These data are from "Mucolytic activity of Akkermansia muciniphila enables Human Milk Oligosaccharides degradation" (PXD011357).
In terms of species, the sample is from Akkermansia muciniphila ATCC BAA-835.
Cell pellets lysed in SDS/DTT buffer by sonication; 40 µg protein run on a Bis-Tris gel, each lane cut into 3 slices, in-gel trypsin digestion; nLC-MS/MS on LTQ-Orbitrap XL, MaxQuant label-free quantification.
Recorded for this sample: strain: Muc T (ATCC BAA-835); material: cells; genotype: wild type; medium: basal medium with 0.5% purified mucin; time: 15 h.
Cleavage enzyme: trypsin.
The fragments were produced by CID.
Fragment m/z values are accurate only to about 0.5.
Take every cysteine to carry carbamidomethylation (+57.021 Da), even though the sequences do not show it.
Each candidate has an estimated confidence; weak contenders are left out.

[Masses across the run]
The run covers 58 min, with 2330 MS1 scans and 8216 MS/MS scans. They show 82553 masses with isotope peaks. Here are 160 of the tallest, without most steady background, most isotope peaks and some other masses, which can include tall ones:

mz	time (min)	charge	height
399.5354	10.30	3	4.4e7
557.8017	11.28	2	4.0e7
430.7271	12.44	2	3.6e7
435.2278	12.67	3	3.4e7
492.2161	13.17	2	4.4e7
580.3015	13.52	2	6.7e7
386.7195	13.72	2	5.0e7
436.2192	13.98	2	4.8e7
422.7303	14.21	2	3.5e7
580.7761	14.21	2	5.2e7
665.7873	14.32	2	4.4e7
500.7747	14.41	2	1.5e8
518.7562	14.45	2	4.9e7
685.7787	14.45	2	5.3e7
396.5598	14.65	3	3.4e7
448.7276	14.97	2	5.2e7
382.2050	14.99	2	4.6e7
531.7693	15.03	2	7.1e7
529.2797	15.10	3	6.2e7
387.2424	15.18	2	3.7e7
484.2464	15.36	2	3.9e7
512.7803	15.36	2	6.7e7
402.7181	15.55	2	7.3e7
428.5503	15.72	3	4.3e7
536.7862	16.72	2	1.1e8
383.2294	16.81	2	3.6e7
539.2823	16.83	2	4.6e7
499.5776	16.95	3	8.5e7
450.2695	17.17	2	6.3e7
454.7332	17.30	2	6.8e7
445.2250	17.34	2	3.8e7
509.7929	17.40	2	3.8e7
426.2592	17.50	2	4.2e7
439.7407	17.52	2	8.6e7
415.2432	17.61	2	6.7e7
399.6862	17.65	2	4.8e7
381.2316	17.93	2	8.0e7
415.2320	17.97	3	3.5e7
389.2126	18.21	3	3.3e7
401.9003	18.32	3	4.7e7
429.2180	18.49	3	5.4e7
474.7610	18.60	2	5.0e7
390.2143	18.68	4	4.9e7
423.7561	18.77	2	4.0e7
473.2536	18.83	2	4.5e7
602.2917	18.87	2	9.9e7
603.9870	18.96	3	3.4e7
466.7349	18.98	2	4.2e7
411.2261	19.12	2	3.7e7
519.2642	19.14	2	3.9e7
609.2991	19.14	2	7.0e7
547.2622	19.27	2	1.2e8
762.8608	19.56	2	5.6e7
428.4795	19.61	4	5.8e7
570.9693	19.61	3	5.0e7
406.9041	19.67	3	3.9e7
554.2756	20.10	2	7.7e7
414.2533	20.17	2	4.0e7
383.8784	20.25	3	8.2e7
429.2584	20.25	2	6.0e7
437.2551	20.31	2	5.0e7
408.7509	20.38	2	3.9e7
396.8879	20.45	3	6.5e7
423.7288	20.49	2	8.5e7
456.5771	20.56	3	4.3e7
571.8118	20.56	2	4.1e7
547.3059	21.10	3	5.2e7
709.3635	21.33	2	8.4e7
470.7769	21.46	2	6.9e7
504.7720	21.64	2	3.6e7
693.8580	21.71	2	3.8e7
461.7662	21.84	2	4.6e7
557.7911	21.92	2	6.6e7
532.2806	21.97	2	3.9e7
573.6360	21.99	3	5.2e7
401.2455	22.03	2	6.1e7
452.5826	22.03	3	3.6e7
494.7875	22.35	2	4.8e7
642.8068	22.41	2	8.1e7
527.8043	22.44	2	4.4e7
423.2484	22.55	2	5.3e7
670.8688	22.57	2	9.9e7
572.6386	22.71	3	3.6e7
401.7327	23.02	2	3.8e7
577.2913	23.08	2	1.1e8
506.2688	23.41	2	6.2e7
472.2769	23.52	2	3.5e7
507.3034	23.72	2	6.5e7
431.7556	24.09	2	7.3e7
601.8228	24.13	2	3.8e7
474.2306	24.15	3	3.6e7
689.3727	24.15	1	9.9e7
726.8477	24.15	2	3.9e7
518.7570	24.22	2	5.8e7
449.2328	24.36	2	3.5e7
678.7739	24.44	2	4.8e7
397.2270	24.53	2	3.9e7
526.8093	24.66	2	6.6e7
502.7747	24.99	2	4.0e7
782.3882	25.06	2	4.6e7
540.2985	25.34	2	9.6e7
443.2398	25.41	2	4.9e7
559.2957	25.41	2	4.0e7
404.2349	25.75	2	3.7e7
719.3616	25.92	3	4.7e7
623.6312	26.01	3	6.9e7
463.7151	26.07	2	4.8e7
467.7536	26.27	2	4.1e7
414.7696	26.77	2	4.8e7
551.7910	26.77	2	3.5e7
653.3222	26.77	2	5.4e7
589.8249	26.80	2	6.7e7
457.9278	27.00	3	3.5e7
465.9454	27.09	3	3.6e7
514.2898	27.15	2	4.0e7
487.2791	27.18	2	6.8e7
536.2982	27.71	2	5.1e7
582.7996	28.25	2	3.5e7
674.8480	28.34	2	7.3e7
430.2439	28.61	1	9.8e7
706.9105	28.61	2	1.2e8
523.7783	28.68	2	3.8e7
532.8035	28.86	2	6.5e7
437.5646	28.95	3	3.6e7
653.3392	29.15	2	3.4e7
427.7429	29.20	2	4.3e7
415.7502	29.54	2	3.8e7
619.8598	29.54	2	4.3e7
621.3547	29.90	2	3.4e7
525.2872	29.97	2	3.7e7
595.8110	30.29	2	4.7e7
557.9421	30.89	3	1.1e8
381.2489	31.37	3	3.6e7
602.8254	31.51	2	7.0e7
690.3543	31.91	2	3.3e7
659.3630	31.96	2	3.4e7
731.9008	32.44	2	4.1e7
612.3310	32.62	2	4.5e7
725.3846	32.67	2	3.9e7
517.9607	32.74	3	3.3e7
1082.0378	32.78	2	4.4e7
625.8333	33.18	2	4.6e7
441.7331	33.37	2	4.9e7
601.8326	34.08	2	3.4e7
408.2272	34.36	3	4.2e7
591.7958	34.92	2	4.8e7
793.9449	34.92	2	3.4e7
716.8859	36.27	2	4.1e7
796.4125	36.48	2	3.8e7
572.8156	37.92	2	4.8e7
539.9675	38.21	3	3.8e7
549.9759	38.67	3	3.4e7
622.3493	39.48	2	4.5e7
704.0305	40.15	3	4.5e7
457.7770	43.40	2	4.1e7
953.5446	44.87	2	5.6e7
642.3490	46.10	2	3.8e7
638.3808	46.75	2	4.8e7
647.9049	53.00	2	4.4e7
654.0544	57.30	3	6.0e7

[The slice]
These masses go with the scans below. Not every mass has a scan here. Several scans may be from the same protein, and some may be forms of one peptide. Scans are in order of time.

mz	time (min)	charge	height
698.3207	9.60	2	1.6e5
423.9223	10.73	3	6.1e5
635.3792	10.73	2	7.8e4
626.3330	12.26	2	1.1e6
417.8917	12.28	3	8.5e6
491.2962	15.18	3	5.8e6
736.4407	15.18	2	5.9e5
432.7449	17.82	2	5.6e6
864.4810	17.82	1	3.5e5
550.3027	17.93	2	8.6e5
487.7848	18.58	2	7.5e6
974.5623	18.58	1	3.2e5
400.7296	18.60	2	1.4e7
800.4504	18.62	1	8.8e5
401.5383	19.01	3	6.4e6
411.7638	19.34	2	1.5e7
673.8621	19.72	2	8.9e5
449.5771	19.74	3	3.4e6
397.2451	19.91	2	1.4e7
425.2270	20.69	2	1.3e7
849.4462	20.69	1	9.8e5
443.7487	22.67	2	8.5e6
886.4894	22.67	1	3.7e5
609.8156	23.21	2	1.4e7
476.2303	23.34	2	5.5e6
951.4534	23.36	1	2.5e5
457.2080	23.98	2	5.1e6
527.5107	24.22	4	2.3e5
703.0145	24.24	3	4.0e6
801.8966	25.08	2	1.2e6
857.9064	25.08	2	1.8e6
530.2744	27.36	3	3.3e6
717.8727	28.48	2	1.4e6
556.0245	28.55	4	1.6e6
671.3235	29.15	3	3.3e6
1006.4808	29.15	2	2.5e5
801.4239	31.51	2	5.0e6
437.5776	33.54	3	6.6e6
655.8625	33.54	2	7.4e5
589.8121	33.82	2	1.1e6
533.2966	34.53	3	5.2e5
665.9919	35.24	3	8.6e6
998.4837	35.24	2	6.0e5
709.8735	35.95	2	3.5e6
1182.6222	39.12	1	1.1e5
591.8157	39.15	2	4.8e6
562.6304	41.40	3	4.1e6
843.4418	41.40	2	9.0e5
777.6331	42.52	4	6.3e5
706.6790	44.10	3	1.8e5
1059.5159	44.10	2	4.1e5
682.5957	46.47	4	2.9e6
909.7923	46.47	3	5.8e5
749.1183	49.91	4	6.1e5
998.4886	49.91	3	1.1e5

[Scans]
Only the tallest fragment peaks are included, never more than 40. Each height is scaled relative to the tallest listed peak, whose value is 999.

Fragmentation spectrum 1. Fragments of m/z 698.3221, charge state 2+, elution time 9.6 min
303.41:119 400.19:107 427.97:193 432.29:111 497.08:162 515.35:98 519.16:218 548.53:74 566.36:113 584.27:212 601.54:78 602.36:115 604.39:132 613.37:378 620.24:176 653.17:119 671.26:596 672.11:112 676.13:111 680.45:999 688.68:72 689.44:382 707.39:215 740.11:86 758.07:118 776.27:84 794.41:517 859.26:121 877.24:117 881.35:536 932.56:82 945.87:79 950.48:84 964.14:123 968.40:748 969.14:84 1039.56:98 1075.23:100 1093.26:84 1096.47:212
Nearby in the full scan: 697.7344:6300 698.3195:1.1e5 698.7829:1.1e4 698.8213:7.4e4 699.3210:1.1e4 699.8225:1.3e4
Peaks accounted for:
| m/z | ion |
|---|---|
| 432.29 | y3 |
| 519.16 | y4 |
| 620.24 | y5 |
| 707.39 | y6 |
| 794.41 | y7 |
| 881.35 | y8 |
| 968.40 | y9 |
| 1039.56 | y10 |
| 1096.47 | y11 |
| 548.53 | y11++ |
| 613.37 | y12++ |
| 427.97 | b5 |
| 515.35 | b6 |
| 602.36 | b7 |
| 776.27 | b9 |
| 877.24 | b10 |
| 1093.26 | b12 |
| 950.48 | y9-H2O |
| 497.08 | b6-H2O |
| 584.27 | b7-H2O |
| 671.26 | b8-H2O |
| 859.26 | b10-H2O |
| 400.19 | a5 |
| 689.44 | prec-H2O++ |
| 672.11 | b8-H2O M+1 |
Matches:
  GLEGASSSSTSEQR (very strong, 99%)

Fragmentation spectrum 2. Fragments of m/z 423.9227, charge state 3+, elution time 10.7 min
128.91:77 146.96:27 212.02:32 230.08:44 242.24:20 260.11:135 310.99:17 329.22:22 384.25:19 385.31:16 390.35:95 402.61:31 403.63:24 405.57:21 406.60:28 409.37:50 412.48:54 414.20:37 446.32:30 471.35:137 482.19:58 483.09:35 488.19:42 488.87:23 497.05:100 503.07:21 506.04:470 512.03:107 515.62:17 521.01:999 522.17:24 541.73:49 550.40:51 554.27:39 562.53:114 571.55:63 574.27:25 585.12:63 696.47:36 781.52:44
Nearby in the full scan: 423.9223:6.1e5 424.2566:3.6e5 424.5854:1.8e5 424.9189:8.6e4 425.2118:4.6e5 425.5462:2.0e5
Peaks accounted for:
| m/z | ion |
|---|---|
| 146.96 | y1 |
| 260.11 | y2 |
| 446.32 | y4 |
| 574.27 | y5 |
| 414.20 | y8++ |
| 471.35 | y9++ |
| 521.01 | y10++ |
| 390.35 | y11+++ |
| 230.08 | b2 |
| 329.22 | b3 |
| 696.47 | b7 |
| 506.04 | b10++ |
| 562.53 | b11++ |
| 512.03 | y10-H2O++ |
| 212.02 | b2-H2O |
| 482.19 | b5-H2O |
| 497.05 | b10-H2O++ |
Matches:
  TKVNGPVKGELK (very strong, 99%)

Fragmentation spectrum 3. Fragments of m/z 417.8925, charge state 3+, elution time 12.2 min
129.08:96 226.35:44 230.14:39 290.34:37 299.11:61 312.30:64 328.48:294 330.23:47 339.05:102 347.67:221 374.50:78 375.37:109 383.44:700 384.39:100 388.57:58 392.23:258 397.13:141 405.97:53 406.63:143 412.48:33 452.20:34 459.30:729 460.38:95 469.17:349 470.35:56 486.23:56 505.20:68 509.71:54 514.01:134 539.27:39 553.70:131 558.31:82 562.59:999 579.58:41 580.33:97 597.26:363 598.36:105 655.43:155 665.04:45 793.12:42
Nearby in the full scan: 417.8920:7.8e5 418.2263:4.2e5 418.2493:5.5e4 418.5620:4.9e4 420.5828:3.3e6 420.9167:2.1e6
Peaks accounted for:
| m/z | ion |
|---|---|
| 312.30 | y2 |
| 459.30 | y3 |
| 230.14 | y3++ |
| 558.31 | y4 |
| 655.43 | y5 |
| 328.48 | y5++ |
| 392.23 | y6++ |
| 514.01 | y9++ |
| 562.59 | y10++ |
| 375.37 | y10+++ |
| 469.17 | b5 |
| 597.26 | b6 |
| 299.11 | b6++ |
| 347.67 | b7++ |
| 397.13 | b8++ |
| 539.27 | b10++ |
| 452.20 | b5-NH3 |
| 580.33 | b6-NH3 |
| 290.34 | b6-H2O++ |
| 460.38 | y3 M+1 |
| 470.35 | b5 M+1 |
| 598.36 | b6 M+1 |
Matches:
  KPAGDQPVFHR (very strong, 99%)

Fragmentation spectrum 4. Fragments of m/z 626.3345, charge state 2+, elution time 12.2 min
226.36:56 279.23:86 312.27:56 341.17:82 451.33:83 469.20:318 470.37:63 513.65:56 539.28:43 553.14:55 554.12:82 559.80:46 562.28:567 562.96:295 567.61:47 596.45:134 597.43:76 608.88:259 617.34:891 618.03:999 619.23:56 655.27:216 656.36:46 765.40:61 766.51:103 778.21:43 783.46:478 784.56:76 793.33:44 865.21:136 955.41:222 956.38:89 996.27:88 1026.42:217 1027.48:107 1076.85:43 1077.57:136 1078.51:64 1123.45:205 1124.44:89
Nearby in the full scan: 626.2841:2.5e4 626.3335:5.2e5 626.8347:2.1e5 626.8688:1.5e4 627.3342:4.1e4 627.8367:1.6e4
Same neutral mass as scan 3, at another charge and at about the same time. Recurring here: that scan's b5, b10++, y2, y5, y9++ and y10++.
Peaks accounted for:
| m/z | ion |
|---|---|
| 312.27 | y2 |
| 655.27 | y5 |
| 783.46 | y6 |
| 955.41 | y8 |
| 1026.42 | y9 |
| 513.65 | y9++ |
| 1123.45 | y10 |
| 562.28 | y10++ |
| 469.20 | b5 |
| 793.33 | b8 |
| 1077.57 | b10 |
| 539.28 | b10++ |
| 279.23 | b3-H2O |
| 451.33 | b5-H2O |
| 617.34 | prec-H2O++ |
| 470.37 | b5 M+1 |
| 656.36 | y5 M+1 |
| 784.56 | y6 M+1 |
| 956.38 | y8 M+1 |
| 1027.48 | y9 M+1 |
| 1078.51 | b10 M+1 |
| 1124.44 | y10 M+1 |
Matches:
  KPAGDQPVFHR (very strong, 99%)

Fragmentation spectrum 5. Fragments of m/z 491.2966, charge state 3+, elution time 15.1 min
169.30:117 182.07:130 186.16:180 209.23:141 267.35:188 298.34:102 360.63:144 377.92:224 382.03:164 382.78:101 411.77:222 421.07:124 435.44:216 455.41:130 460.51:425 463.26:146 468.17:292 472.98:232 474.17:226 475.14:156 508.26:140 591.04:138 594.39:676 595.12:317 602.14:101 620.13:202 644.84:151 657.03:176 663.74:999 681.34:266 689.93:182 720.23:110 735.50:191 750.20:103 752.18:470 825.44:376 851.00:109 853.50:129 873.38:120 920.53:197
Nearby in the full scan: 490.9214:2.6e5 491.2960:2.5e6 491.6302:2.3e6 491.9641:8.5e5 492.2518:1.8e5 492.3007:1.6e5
Peaks accounted for:
| m/z | ion |
|---|---|
| 681.34 | y6 |
| 752.18 | y7 |
| 920.53 | y9 |
| 460.51 | y9++ |
| 594.39 | y12++ |
| 382.03 | b4 |
| 720.23 | b8 |
| 360.63 | b8++ |
| 595.12 | b13++ |
| 663.74 | b14++ |
| 463.26 | b5-H2O |
Matches:
  VGKPVAPAAGQLVHK (very strong, 99%)

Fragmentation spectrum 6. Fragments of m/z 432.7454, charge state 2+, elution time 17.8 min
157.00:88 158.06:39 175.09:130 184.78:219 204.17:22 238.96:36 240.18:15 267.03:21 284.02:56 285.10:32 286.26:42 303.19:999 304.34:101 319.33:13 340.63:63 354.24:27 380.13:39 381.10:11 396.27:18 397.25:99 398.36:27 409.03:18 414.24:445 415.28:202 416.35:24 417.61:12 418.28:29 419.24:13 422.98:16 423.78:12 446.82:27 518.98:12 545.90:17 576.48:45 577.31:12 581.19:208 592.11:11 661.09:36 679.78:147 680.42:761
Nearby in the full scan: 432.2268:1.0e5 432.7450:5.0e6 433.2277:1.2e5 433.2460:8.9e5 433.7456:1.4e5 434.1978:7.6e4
Peaks accounted for:
| m/z | ion |
|---|---|
| 204.17 | y2 |
| 581.19 | y5 |
| 680.42 | y6 |
| 340.63 | y6++ |
| 397.25 | y7++ |
| 184.78 | b2 |
| 284.02 | b3 |
| 661.09 | b6 |
| 157.00 | a2 |
Matches:
  AIVYVDGK (very strong, 99%)

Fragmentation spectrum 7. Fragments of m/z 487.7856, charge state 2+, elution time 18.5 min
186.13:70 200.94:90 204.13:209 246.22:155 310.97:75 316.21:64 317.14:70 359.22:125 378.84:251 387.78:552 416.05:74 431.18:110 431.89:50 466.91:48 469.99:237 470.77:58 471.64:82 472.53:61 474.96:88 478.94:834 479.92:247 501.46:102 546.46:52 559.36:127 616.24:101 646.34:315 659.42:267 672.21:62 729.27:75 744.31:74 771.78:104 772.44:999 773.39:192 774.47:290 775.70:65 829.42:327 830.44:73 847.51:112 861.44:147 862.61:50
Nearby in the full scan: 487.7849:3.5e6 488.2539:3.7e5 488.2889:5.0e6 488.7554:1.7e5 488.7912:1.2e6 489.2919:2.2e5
Peaks accounted for:
| m/z | ion |
|---|---|
| 246.22 | y2 |
| 359.22 | y3 |
| 559.36 | y5 |
| 646.34 | y6 |
| 774.47 | y7 |
| 387.78 | y7++ |
| 861.44 | y8 |
| 431.18 | y8++ |
| 200.94 | b2 |
| 416.05 | b4 |
| 616.24 | b6 |
| 729.27 | b7 |
| 378.84 | y7-H2O++ |
| 310.97 | b3-H2O |
| 478.94 | prec-H2O++ |
| 862.61 | y8 M+1 |
Matches:
  ISQSSLIAR (very strong, 99%)

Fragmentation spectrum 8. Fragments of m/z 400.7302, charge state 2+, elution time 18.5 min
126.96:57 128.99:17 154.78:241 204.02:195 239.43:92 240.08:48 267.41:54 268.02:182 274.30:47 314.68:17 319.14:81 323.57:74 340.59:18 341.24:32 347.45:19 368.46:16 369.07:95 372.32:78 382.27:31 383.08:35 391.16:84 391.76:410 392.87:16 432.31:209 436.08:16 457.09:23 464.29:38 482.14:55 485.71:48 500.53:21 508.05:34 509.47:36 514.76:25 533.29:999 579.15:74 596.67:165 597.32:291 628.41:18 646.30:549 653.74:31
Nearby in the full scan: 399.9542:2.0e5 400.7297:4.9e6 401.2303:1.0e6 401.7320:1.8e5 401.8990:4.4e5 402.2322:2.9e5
Peaks accounted for:
| m/z | ion |
|---|---|
| 204.02 | y2 |
| 319.14 | y3 |
| 432.31 | y4 |
| 533.29 | y5 |
| 646.30 | y6 |
| 323.57 | y6++ |
| 372.32 | y7++ |
| 154.78 | b2 |
| 268.02 | b3 |
| 369.07 | b4 |
| 482.14 | b5 |
| 597.32 | b6 |
| 464.29 | b5-H2O |
| 579.15 | b6-H2O |
| 126.96 | a2 |
| 240.08 | a3 |
| 391.76 | prec-H2O++ |
Matches:
  GPITLDGK (very strong, 99%)

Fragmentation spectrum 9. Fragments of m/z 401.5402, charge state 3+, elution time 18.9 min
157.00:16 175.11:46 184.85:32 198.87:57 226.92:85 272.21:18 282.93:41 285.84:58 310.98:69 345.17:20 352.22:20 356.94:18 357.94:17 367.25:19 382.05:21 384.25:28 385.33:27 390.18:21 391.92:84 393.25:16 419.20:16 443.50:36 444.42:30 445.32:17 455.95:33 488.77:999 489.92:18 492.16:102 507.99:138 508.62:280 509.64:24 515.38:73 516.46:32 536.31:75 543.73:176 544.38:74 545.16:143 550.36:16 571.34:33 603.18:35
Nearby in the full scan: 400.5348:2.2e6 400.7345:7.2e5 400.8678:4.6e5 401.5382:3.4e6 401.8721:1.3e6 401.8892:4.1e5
Peaks accounted for:
| m/z | ion |
|---|---|
| 175.11 | y1 |
| 352.22 | y5++ |
| 488.77 | y8++ |
| 545.16 | y9++ |
Matches:
  IISGEMHYPR (very strong, 99%)

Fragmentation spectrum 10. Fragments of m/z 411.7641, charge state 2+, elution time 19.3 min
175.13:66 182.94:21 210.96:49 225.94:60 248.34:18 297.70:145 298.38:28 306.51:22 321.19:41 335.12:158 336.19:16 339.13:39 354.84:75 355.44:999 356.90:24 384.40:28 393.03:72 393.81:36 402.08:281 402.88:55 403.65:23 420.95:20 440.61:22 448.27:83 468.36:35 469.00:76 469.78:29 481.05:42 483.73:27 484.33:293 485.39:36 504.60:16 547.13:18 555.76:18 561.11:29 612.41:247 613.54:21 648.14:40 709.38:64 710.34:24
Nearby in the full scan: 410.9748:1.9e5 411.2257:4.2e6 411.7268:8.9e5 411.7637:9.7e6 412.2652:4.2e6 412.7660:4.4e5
Peaks accounted for:
| m/z | ion |
|---|---|
| 175.13 | y1 |
| 484.33 | y4 |
| 612.41 | y5 |
| 709.38 | y6 |
| 355.44 | y6++ |
| 210.96 | b2 |
| 339.13 | b3 |
| 321.19 | b3-H2O |
| 485.39 | y4 M+1 |
| 613.54 | y5 M+1 |
| 710.34 | y6 M+1 |
Matches:
  LPQPVIR (weak, 45%)
  IPQPVIR (weak, 45%)
Mass alone cannot separate the I and L versions.

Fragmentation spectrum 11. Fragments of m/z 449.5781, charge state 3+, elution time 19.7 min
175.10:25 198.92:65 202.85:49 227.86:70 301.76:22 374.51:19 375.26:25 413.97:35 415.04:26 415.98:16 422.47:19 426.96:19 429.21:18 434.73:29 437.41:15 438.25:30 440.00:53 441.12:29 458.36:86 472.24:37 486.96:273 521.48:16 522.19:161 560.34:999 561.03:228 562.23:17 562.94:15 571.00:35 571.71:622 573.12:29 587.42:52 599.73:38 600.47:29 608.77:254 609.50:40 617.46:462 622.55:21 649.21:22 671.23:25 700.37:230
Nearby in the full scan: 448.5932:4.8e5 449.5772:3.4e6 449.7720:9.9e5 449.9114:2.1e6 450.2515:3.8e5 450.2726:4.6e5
Peaks accounted for:
| m/z | ion |
|---|---|
| 486.96 | y9++ |
| 560.34 | y10++ |
| 375.26 | b3 |
| 458.36 | y8++ or b9++ |
| 608.77 | y11-H2O++ or y11-NH3++ |
| 617.46 | y5 or y11++ |
Matches:
  INFGGQIQGERK (strong, 90%)

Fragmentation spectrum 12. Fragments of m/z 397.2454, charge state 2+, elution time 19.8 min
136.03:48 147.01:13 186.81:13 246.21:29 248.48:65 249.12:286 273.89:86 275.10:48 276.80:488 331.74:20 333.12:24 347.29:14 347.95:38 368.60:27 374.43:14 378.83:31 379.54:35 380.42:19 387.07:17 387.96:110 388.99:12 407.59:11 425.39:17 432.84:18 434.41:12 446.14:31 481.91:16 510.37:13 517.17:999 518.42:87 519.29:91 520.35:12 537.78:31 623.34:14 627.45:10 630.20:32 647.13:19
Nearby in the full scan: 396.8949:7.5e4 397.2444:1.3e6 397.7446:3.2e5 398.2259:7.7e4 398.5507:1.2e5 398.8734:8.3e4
Peaks accounted for:
| m/z | ion |
|---|---|
| 333.12 | y3 |
| 446.14 | y4 |
| 517.17 | y5 |
| 630.20 | y6 |
| 276.80 | b2 |
| 347.95 | b3 |
| 249.12 | a2 |
| 387.96 | prec-H2O++ |
Matches:
  YIAIVSK (weak, 45%)
  YIALVSK (weak, 45%)
Mass alone cannot separate the I and L versions.

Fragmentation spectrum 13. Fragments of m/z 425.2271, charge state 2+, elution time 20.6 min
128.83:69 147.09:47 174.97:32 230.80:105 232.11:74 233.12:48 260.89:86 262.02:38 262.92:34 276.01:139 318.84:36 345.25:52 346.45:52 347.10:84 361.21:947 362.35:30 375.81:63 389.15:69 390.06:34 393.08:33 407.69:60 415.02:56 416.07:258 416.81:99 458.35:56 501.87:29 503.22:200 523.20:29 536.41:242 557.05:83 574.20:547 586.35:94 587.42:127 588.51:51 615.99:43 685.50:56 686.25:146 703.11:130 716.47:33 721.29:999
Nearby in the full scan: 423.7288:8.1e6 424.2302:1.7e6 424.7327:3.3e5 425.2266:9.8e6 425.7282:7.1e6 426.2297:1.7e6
Peaks accounted for:
| m/z | ion |
|---|---|
| 147.09 | y1 |
| 389.15 | y3 |
| 503.22 | y4 |
| 574.20 | y5 |
| 721.29 | y6 |
| 361.21 | y6++ |
| 347.10 | b4 |
| 703.11 | b7 |
| 686.25 | b7-NH3 |
| 276.01 | y2 or b3 |
| 416.07 | prec-H2O++ |
Matches:
  GAFANLEK (very strong, 99%)

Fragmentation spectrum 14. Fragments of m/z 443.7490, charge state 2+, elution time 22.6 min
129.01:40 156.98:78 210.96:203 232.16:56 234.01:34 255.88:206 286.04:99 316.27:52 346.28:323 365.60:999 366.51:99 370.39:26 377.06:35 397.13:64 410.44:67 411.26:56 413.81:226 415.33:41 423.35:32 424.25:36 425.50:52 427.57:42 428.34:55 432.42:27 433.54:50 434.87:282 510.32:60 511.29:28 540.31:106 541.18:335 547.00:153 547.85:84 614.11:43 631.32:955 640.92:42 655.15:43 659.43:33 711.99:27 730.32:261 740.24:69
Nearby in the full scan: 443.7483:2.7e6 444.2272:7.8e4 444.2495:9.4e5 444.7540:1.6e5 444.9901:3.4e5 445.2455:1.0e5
Peaks accounted for:
| m/z | ion |
|---|---|
| 232.16 | y2 |
| 346.28 | y3 |
| 631.32 | y5 |
| 316.27 | y5++ |
| 730.32 | y6 |
| 365.60 | y6++ |
| 415.33 | y7++ |
| 255.88 | b3 |
| 541.18 | b5 |
| 655.15 | b6 |
| 424.25 | b4-H2O |
| 129.01 | a2 |
| 434.87 | prec-H2O++ |
Matches:
  GVVWVNGR (very strong, 99%)

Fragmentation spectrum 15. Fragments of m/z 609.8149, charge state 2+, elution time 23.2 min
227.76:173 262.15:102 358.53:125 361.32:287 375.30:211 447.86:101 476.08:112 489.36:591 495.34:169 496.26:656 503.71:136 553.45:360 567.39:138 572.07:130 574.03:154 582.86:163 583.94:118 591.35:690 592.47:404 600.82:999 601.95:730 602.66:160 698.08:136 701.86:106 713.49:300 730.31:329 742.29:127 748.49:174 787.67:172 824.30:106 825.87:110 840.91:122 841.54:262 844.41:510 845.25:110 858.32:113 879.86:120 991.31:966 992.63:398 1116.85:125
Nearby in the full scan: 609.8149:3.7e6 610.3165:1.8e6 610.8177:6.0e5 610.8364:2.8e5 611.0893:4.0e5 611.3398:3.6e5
Peaks accounted for:
| m/z | ion |
|---|---|
| 361.32 | y3 |
| 730.31 | y6 |
| 787.67 | y7 |
| 844.41 | y8 |
| 991.31 | y9 |
| 496.26 | y9++ |
| 553.45 | y10++ |
| 375.30 | b3 |
| 858.32 | b8 |
| 841.54 | b8-NH3 |
| 489.36 | y4 or b5 |
| 713.49 | b7-NH3 or y6-NH3 |
| 600.82 | prec-H2O++ |
| 845.25 | y8 M+1 |
Matches:
  INFGGQIQGER (very strong, 99%)

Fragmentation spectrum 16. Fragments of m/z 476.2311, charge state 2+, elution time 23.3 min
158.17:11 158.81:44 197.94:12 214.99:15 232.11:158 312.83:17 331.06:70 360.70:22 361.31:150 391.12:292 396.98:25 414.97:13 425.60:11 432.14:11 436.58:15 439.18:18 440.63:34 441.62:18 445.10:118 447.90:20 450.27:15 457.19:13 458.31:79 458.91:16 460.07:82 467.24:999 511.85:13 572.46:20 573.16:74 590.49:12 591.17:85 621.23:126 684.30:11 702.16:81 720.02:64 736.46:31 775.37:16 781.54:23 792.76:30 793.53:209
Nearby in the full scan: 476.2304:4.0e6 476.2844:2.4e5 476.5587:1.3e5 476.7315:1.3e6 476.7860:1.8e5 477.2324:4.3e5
Peaks accounted for:
| m/z | ion |
|---|---|
| 232.11 | y2 |
| 361.31 | y3 |
| 621.23 | y5 |
| 736.46 | y6 |
| 793.53 | y7 |
| 396.98 | y7++ |
| 158.81 | b2 |
| 331.06 | b4 |
| 591.17 | b6 |
| 720.02 | b7 |
| 460.07 | b5-H2O |
| 573.16 | b6-H2O |
| 702.16 | b7-H2O |
| 467.24 | prec-H2O++ |
Matches:
  GTGDFLEGR (very strong, 99%)

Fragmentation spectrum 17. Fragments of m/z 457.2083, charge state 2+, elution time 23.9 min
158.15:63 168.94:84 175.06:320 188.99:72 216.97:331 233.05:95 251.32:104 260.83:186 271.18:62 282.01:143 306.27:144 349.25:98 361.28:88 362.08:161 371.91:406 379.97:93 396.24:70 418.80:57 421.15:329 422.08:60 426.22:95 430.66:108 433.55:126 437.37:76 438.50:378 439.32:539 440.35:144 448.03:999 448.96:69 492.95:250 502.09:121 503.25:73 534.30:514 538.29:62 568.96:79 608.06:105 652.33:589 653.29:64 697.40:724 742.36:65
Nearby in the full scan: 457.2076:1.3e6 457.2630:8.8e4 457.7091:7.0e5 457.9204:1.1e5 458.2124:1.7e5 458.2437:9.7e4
Peaks accounted for:
| m/z | ion |
|---|---|
| 175.06 | y1 |
| 306.27 | y2 |
| 421.15 | y3 |
| 534.30 | y4 |
| 697.40 | y5 |
| 349.25 | y5++ |
| 216.97 | b2 |
| 379.97 | b3 |
| 492.95 | b4 |
| 608.06 | b5 |
| 158.15 | y1-NH3 |
| 362.08 | b3-H2O |
| 188.99 | a2 |
| 448.03 | prec-H2O++ |
| 422.08 | y3 M+1 |
Matches:
  DTYLDMR (very strong, 99%)

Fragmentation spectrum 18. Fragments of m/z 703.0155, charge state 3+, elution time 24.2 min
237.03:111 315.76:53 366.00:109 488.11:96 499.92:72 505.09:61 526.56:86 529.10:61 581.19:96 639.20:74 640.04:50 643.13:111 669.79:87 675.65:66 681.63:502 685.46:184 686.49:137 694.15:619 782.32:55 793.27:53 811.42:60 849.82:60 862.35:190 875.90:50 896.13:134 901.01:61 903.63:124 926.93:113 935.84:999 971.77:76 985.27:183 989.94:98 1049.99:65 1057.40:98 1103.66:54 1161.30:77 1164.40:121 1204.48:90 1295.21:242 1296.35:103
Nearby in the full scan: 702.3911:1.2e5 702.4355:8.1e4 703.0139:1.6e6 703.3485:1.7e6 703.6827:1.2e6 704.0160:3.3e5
Peaks accounted for:
| m/z | ion |
|---|---|
| 643.13 | y6 |
| 903.63 | y8 |
| 1164.40 | y10 |
| 862.35 | y15++ |
| 935.84 | y16++ |
| 985.27 | y17++ |
| 237.03 | b2 |
| 1057.40 | b9 |
| 529.10 | b9++ |
| 1204.48 | b10 |
| 926.93 | y16-H2O++ |
| 366.00 | b3-H2O |
Matches:
  HVFSTNQENFLM[+15.9949]DGKPVK (strong, 90%)

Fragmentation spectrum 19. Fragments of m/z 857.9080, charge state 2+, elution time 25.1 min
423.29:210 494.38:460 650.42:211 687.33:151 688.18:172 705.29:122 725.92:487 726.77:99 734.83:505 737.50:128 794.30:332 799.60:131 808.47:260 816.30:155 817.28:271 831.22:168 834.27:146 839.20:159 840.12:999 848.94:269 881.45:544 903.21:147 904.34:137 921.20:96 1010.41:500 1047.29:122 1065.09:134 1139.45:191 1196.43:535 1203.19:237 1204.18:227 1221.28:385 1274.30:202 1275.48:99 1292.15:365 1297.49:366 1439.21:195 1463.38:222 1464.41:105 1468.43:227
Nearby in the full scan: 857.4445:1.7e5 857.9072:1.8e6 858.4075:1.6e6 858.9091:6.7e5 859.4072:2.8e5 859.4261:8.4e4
Peaks accounted for: none made
Matches: no reliable match

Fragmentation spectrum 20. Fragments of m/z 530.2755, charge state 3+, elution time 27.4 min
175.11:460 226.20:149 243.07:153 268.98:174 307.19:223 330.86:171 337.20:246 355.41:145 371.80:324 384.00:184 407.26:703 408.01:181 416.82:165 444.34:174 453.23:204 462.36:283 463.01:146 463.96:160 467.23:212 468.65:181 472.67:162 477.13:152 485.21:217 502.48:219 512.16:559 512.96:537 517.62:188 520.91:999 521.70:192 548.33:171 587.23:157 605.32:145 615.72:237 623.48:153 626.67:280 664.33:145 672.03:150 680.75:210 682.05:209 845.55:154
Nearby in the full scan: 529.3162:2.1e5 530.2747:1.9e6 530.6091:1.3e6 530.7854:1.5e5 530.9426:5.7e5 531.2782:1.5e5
Peaks accounted for: none made
Matches: unassigned

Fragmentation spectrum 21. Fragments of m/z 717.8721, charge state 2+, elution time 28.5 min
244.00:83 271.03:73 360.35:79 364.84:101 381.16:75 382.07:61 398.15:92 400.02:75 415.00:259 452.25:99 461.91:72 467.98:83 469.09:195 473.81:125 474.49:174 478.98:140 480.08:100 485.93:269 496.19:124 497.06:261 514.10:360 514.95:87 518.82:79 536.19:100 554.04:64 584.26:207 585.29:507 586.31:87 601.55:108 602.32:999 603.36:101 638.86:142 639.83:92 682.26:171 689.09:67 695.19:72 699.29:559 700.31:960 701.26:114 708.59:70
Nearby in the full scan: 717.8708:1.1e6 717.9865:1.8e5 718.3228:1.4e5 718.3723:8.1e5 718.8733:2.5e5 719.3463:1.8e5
Peaks accounted for:
| m/z | ion |
|---|---|
| 602.32 | y5 |
| 699.29 | y6 |
| 415.00 | y7++ |
| 603.36 | y5 M+1 |
Matches:
  VCSM[+15.9949]LEPLQITK (strong, 85%)
  something unlisted (very weak, 15%)

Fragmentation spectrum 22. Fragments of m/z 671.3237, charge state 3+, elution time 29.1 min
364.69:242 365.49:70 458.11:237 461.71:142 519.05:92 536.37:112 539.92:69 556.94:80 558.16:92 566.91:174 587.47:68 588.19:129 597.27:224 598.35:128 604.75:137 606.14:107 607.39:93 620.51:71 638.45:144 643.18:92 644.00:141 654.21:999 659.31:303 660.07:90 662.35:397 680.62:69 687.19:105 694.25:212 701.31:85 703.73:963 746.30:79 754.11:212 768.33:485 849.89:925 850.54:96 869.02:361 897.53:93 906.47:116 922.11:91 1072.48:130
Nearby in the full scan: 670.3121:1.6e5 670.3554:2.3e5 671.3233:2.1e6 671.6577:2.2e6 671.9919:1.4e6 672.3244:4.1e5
Peaks accounted for:
| m/z | ion |
|---|---|
| 536.37 | y4 |
| 607.39 | y5 |
| 754.11 | y6 |
| 461.71 | y8++ |
| 597.27 | y10++ |
| 654.21 | y11++ |
| 768.33 | y13++ |
| 849.89 | y14++ |
| 566.91 | y14+++ |
| 906.47 | y15++ |
| 604.75 | y15+++ |
| 606.14 | b5 |
| 897.53 | y15-H2O++ |
| 687.19 | b6-H2O |
| 1072.48 | b9-H2O |
| 694.25 | b12-H2O++ |
| 519.05 | y9++ or y4-NH3 |
| 588.19 | b5-H2O or y10-H2O++ |
| 703.73 | y12++ or b12++ |
Matches:
  EAIYEVNRDPAM[+15.9949]ADVFR (very strong, 99%)

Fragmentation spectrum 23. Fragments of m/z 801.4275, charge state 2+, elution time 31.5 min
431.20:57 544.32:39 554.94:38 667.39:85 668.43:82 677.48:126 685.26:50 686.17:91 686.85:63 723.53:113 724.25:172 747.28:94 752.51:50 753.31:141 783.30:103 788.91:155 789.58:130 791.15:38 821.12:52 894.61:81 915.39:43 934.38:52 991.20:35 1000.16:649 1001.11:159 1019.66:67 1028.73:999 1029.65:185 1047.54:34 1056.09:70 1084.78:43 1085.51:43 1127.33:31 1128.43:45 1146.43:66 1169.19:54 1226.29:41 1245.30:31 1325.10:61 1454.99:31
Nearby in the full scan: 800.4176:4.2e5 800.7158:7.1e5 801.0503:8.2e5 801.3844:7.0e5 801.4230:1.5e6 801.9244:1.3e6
Peaks accounted for:
| m/z | ion |
|---|---|
| 934.38 | y10 |
| 1047.54 | y11 |
| 1146.43 | y12 |
| 783.30 | b7 |
| 1128.43 | y12-H2O |
Matches:
  NEIVVLDVDGGSGTVK (strong, 90%)

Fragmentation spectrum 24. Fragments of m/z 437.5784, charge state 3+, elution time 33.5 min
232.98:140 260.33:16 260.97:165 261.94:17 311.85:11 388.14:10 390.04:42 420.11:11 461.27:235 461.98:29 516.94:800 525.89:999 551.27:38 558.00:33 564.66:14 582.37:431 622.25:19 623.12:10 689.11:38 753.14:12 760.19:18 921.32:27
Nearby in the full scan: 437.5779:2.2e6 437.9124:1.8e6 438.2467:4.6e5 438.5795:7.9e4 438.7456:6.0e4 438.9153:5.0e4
Peaks accounted for:
| m/z | ion |
|---|---|
| 388.14 | y3 |
| 551.27 | y4 |
| 622.25 | y5 |
| 921.32 | y8 |
| 461.27 | y8++ |
| 525.89 | y9++ |
| 582.37 | y10++ |
| 260.97 | b2 |
| 390.04 | b3 |
| 558.00 | b5 |
| 689.11 | b6 |
| 760.19 | b7 |
| 461.98 | b8++ |
| 232.98 | a2 |
| 623.12 | y5 M+1 |
Matches:
  FLEPAMAYLKK (very strong, 99%)

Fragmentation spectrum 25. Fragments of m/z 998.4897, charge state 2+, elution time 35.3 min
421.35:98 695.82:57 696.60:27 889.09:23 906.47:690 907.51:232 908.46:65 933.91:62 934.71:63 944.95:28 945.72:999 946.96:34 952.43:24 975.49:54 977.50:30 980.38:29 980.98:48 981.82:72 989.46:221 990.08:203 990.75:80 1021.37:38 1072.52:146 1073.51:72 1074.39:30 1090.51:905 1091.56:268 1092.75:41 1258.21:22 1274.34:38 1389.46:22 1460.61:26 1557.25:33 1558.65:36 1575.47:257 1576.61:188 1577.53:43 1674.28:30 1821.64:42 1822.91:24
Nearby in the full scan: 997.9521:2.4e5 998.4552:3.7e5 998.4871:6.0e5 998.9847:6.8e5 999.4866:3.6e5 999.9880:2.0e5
Peaks accounted for:
| m/z | ion |
|---|---|
| 421.35 | y3 |
| 906.47 | y8 |
| 1021.37 | y9 |
| 933.91 | y16++ |
| 975.49 | b8 |
| 1090.51 | b9 |
| 1389.46 | b12 |
| 1460.61 | b13 |
| 1575.47 | b14 |
| 1821.64 | b16 |
| 1072.52 | b9-H2O |
| 1558.65 | b14-NH3 |
| 989.46 | prec-H2O++ |
| 907.51 | y8 M+1 |
| 1091.56 | b9 M+1 |
| 1576.61 | b14 M+1 |
Matches:
  EAIYEVNRDPAMADVFR (very strong, 99%)

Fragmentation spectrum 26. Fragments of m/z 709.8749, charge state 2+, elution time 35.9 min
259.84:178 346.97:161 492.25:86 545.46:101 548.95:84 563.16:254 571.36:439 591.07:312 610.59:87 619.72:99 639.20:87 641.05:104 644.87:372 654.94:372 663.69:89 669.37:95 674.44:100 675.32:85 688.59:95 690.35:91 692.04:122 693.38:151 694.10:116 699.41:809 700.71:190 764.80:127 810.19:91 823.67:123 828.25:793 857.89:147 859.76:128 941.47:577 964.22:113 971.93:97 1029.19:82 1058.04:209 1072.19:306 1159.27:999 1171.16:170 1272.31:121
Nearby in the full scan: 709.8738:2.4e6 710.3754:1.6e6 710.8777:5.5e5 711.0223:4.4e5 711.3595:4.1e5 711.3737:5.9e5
Peaks accounted for:
| m/z | ion |
|---|---|
| 699.41 | y6 |
| 828.25 | y7 |
| 941.47 | y8 |
| 1072.19 | y9 |
| 1159.27 | y10 |
| 259.84 | b2 |
| 346.97 | b3 |
| 591.07 | b5 |
| 1058.04 | b9 |
| 1171.16 | b10 |
| 1272.31 | b11 |
| 810.19 | y7-H2O |
| 563.16 | a5 |
| 692.04 | a6 |
| 700.71 | prec-H2O++ |
Matches:
  VCSMLEPLQITK (very strong, 99%)

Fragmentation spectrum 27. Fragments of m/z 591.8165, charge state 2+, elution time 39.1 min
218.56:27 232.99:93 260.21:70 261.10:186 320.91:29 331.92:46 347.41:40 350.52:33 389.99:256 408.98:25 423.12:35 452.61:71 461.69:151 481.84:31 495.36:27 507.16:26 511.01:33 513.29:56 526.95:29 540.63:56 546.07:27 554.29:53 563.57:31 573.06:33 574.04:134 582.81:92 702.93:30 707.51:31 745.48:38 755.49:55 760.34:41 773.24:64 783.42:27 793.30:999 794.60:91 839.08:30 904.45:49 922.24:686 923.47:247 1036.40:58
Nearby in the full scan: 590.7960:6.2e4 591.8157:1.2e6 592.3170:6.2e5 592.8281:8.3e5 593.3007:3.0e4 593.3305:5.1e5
Relative to scan 24, this peptide measures about 128.09 Da lighter. Recurring here: scan 24's b2, b3 and b7. Moved by the same mass, divided by the ion's charge: scan 24's y3 to 260.21 (y2 here), y4 to 423.12 (y3 here), y8 to 793.30 (y7 here), y9++ to 461.69 (y8++ here).
Peaks accounted for:
| m/z | ion |
|---|---|
| 260.21 | y2 |
| 423.12 | y3 |
| 793.30 | y7 |
| 922.24 | y8 |
| 461.69 | y8++ |
| 261.10 | b2 |
| 389.99 | b3 |
| 760.34 | b7 |
| 1036.40 | b9 |
| 904.45 | y8-H2O |
| 232.99 | a2 |
| 582.81 | prec-H2O++ |
Matches:
  FLEPAMAYLK (very strong, 99%)

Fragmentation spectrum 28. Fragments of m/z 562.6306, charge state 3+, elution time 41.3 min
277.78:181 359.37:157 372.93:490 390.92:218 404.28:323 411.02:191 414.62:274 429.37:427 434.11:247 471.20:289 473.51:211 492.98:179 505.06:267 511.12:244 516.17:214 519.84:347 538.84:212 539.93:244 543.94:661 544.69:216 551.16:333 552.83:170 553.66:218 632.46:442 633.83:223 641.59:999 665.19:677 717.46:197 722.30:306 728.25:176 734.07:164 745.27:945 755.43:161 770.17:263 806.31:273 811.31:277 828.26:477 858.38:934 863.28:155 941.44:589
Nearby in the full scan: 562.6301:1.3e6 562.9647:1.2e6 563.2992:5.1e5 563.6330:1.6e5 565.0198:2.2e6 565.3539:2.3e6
Peaks accounted for:
| m/z | ion |
|---|---|
| 404.28 | y3 |
| 551.16 | y4 |
| 665.19 | y5 |
| 828.26 | y6 |
| 414.62 | y6++ |
| 941.44 | y7 |
| 471.20 | y7++ |
| 745.27 | b6 |
| 372.93 | b6++ |
| 858.38 | b7 |
| 511.12 | b8++ |
| 641.59 | b10++ |
| 728.25 | b6-NH3 |
| 770.17 | b12++ or y12-H2O++ |
Matches:
  KLENFLIYNFPCK (very strong, 99%)

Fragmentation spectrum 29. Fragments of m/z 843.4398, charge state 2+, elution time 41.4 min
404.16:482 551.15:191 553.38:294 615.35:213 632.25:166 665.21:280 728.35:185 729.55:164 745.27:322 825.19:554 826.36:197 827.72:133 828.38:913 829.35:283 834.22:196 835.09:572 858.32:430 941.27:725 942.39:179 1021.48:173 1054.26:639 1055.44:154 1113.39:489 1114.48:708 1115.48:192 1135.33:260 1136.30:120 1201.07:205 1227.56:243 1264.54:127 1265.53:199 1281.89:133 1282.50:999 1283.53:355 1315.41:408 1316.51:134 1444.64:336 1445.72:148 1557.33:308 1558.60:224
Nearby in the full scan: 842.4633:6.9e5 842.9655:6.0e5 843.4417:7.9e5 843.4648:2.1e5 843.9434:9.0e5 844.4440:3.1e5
The same neutral mass as scan 28, at another charge and at about the same time. The peaks in common include scan 28's b6, b7, y3, y4, y5, y6 and y7.
Peaks accounted for:
| m/z | ion |
|---|---|
| 404.16 | y3 |
| 551.15 | y4 |
| 665.21 | y5 |
| 828.38 | y6 |
| 941.27 | y7 |
| 1054.26 | y8 |
| 1315.41 | y10 |
| 1444.64 | y11 |
| 1557.33 | y12 |
| 632.25 | b5 |
| 745.27 | b6 |
| 858.32 | b7 |
| 1021.48 | b8 |
| 1135.33 | b9 |
| 1282.50 | b10 |
| 728.35 | b6-NH3 |
| 1264.54 | b10-H2O |
| 1265.53 | b10-NH3 |
| 834.22 | prec-H2O++ |
| 835.09 | prec-NH3++ |
| 829.35 | y6 M+1 |
| 942.39 | y7 M+1 |
| 1055.44 | y8 M+1 |
| 1136.30 | b9 M+1 |
| 1283.53 | b10 M+1 |
| 1316.51 | y10 M+1 |
| 1445.72 | y11 M+1 |
Matches:
  KLENFLIYNFPCK (very strong, 99%)

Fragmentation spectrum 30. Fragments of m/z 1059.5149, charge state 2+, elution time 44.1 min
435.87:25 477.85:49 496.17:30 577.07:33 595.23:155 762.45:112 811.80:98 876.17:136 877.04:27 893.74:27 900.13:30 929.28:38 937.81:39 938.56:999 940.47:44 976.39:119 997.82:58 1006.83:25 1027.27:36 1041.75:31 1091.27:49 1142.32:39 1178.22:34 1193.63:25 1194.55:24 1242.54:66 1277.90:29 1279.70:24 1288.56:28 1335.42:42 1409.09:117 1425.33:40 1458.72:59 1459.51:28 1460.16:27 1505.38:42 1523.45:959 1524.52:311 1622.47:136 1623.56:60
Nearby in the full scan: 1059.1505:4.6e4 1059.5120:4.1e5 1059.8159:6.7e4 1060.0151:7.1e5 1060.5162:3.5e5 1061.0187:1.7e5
Peaks accounted for:
| m/z | ion |
|---|---|
| 976.39 | y8 |
| 1091.27 | y9 |
| 1178.22 | y10 |
| 1523.45 | y13 |
| 762.45 | y13++ |
| 1622.47 | y14 |
| 811.80 | y14++ |
| 938.56 | y17++ |
| 496.17 | b5 |
| 595.23 | b6 |
| 940.47 | b9 |
| 1027.27 | b10 |
| 1142.32 | b11 |
| 1505.38 | y13-H2O |
| 577.07 | b6-H2O |
| 1524.52 | y13 M+1 |
| 1623.56 | y14 M+1 |
Matches:
  ELPGVVPFTSDGPNDWM[+15.9949]IK (strong, 90%)

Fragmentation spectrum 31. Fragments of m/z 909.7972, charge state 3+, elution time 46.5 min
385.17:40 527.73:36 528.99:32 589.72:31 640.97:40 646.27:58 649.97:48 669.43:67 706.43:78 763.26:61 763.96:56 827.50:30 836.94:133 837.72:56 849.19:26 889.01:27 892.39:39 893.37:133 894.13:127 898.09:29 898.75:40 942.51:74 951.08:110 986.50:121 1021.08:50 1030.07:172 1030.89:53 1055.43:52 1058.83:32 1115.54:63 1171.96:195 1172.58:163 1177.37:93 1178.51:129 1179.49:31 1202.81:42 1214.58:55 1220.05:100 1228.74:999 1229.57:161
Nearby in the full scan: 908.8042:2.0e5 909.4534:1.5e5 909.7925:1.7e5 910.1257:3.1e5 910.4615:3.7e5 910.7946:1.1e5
Peaks accounted for:
| m/z | ion |
|---|---|
| 385.17 | y3 |
| 669.43 | y6 |
| 827.50 | y8 |
| 942.51 | y9 |
| 1055.43 | y10 |
| 1202.81 | y11 |
| 836.94 | b16++ |
| 893.37 | b17++ |
| 951.08 | b18++ |
| 986.50 | b19++ |
| 1030.07 | b20++ |
| 1058.83 | b21++ |
| 1115.54 | b22++ |
| 1171.96 | b23++ |
| 1228.74 | b24++ |
| 640.97 | b13-H2O++ |
| 1021.08 | b20-H2O++ |
| 1220.05 | b24-H2O++ or b24-NH3++ |
Matches:
  NAHDNGPHAAIAELNFLDASGNLLPR (strong, 90%)

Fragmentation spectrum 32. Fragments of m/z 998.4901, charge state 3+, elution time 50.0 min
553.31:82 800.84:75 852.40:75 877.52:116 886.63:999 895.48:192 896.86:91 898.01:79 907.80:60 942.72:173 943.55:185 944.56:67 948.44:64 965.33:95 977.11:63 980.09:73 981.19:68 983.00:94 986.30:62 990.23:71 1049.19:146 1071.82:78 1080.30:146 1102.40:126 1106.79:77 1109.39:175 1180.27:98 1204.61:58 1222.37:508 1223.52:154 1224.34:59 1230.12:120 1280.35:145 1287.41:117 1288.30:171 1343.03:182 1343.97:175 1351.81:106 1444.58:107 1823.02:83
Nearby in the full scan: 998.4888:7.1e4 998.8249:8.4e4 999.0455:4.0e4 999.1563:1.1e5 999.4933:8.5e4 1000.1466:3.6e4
Peaks accounted for:
| m/z | ion |
|---|---|
| 852.40 | y7 |
| 965.33 | y8 |
| 1080.30 | y9 |
| 1280.35 | y11 |
| 886.63 | y16++ |
| 942.72 | y17++ |
| 1049.19 | y19++ |
| 1106.79 | y20++ |
| 1230.12 | y22++ |
| 1287.41 | y23++ |
| 1351.81 | y24++ |
| 1109.39 | b9 |
| 1222.37 | b10 |
| 907.80 | b16++ |
| 1071.82 | b19++ |
| 895.48 | y24-H2O+++ |
| 877.52 | y16-H2O++ or b23+++ |
| 1343.03 | y24-NH3++ or y24-H2O++ |
| 1223.52 | b10 M+1 |
Matches:
  YKQDSCDIVIPSGLHTVDIFVENMGR (strong, 90%)

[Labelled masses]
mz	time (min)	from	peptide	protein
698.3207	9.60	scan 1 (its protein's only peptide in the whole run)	GLEGASSSSTSEQR	histidine kinase (B2UQF6) (rests on one peptide)
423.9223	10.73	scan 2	TKVNGPVKGELK	Beta-galactosidase (B2UM60)
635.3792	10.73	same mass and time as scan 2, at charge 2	TKVNGPVKGELK	Beta-galactosidase (B2UM60)
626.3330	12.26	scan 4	KPAGDQPVFHR	Beta-galactosidase (B2UM60)
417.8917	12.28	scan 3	KPAGDQPVFHR	Beta-galactosidase (B2UM60)
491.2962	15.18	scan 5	VGKPVAPAAGQLVHK	Beta-galactosidase (B2UM60)
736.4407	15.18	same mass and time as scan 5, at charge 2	VGKPVAPAAGQLVHK	Beta-galactosidase (B2UM60)
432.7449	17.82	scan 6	AIVYVDGK	Beta-galactosidase (B2UM60)
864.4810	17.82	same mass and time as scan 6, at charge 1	AIVYVDGK	Beta-galactosidase (B2UM60)
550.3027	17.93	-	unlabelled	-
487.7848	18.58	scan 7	ISQSSLIAR	Cytidyltransferase-related domain protein (B2ULM4)
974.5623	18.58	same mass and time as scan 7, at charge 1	ISQSSLIAR	Cytidyltransferase-related domain protein (B2ULM4)
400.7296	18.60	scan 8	GPITLDGK	Beta-galactosidase (B2UM60)
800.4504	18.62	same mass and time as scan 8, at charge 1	GPITLDGK	Beta-galactosidase (B2UM60)
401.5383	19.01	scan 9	IISGEMHYPR	Beta-galactosidase (B2UM60)
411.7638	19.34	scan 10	LPQPVIR (I or L uncertain)	Beta-galactosidase (B2UM60)
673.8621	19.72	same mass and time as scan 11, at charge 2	INFGGQIQGERK	Beta-galactosidase (B2UM60)
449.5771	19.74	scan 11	INFGGQIQGERK	Beta-galactosidase (B2UM60)
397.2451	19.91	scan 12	YIAIVSK (I or L uncertain)	Beta-galactosidase (B2UM60)
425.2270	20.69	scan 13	GAFANLEK	Beta-galactosidase (B2UM60)
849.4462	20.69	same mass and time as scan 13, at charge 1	GAFANLEK	Beta-galactosidase (B2UM60)
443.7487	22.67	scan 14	GVVWVNGR	Beta-galactosidase (B2UM60)
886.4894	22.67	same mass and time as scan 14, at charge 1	GVVWVNGR	Beta-galactosidase (B2UM60)
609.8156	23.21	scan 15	INFGGQIQGER	Beta-galactosidase (B2UM60)
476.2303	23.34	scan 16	GTGDFLEGR	Cytidyltransferase-related domain protein (B2ULM4)
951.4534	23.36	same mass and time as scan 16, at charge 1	GTGDFLEGR	Cytidyltransferase-related domain protein (B2ULM4)
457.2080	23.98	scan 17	DTYLDMR	Beta-galactosidase (B2UM60)
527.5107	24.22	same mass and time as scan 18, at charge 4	HVFSTNQENFLM[+15.9949]DGKPVK	Beta-galactosidase (B2UM60)
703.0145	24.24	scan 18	HVFSTNQENFLM[+15.9949]DGKPVK	Beta-galactosidase (B2UM60)
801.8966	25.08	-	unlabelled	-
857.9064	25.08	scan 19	unlabelled	-
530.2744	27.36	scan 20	unlabelled	-
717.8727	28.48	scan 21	VCSM[+15.9949]LEPLQITK	Beta-galactosidase (B2UM60)
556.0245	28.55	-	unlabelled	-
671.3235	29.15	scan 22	EAIYEVNRDPAM[+15.9949]ADVFR	Beta-galactosidase (B2UM60)
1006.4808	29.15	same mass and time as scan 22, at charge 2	EAIYEVNRDPAM[+15.9949]ADVFR	Beta-galactosidase (B2UM60)
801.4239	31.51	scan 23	NEIVVLDVDGGSGTVK	Beta-galactosidase (B2UM60)
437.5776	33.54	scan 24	FLEPAMAYLKK	Beta-galactosidase (B2UM60)
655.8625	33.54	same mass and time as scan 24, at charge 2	FLEPAMAYLKK	Beta-galactosidase (B2UM60)
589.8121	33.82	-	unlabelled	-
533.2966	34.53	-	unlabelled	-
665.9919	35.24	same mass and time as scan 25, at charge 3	EAIYEVNRDPAMADVFR	Beta-galactosidase (B2UM60)
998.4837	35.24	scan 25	EAIYEVNRDPAMADVFR	Beta-galactosidase (B2UM60)
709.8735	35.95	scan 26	VCSMLEPLQITK	Beta-galactosidase (B2UM60)
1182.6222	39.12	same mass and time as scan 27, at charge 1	FLEPAMAYLK	Beta-galactosidase (B2UM60)
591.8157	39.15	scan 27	FLEPAMAYLK	Beta-galactosidase (B2UM60)
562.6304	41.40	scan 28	KLENFLIYNFPCK	Beta-galactosidase (B2UM60)
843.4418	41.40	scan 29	KLENFLIYNFPCK	Beta-galactosidase (B2UM60)
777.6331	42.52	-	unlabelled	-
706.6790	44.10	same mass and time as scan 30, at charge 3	ELPGVVPFTSDGPNDWM[+15.9949]IK	Beta-galactosidase (B2UM60)
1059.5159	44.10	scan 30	ELPGVVPFTSDGPNDWM[+15.9949]IK	Beta-galactosidase (B2UM60)
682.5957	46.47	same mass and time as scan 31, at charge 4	NAHDNGPHAAIAELNFLDASGNLLPR	Beta-galactosidase (B2UM60)
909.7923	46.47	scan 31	NAHDNGPHAAIAELNFLDASGNLLPR	Beta-galactosidase (B2UM60)
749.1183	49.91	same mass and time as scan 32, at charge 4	YKQDSCDIVIPSGLHTVDIFVENMGR	Beta-galactosidase (B2UM60)
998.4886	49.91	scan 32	YKQDSCDIVIPSGLHTVDIFVENMGR	Beta-galactosidase (B2UM60)

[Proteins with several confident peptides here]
- Scans 2, 3, 4, 5, 6, 8, 9, 10, 11, 12, 13, 14, 15, 17, 18, 21, 22, 23, 24, 25, 26, 27, 28, 29, 30, 31 and 32: 23 peptides of Beta-galactosidase (Amuc_1686, B2UM60). These scans cover residues 32-59, 154-176, 209-227, 246-253, 389-395, 415-426, 434-441, 450-487, 491-511, 522-532, 542-548, 554-561, 587-602, 606-637 and 659-691 of its 780 residues.
- Scans 7 and 16: 2 peptides of Cytidyltransferase-related domain protein (Amuc_1591, B2ULM4). These scans cover residues 240-248 and 273-281 of its 363 residues.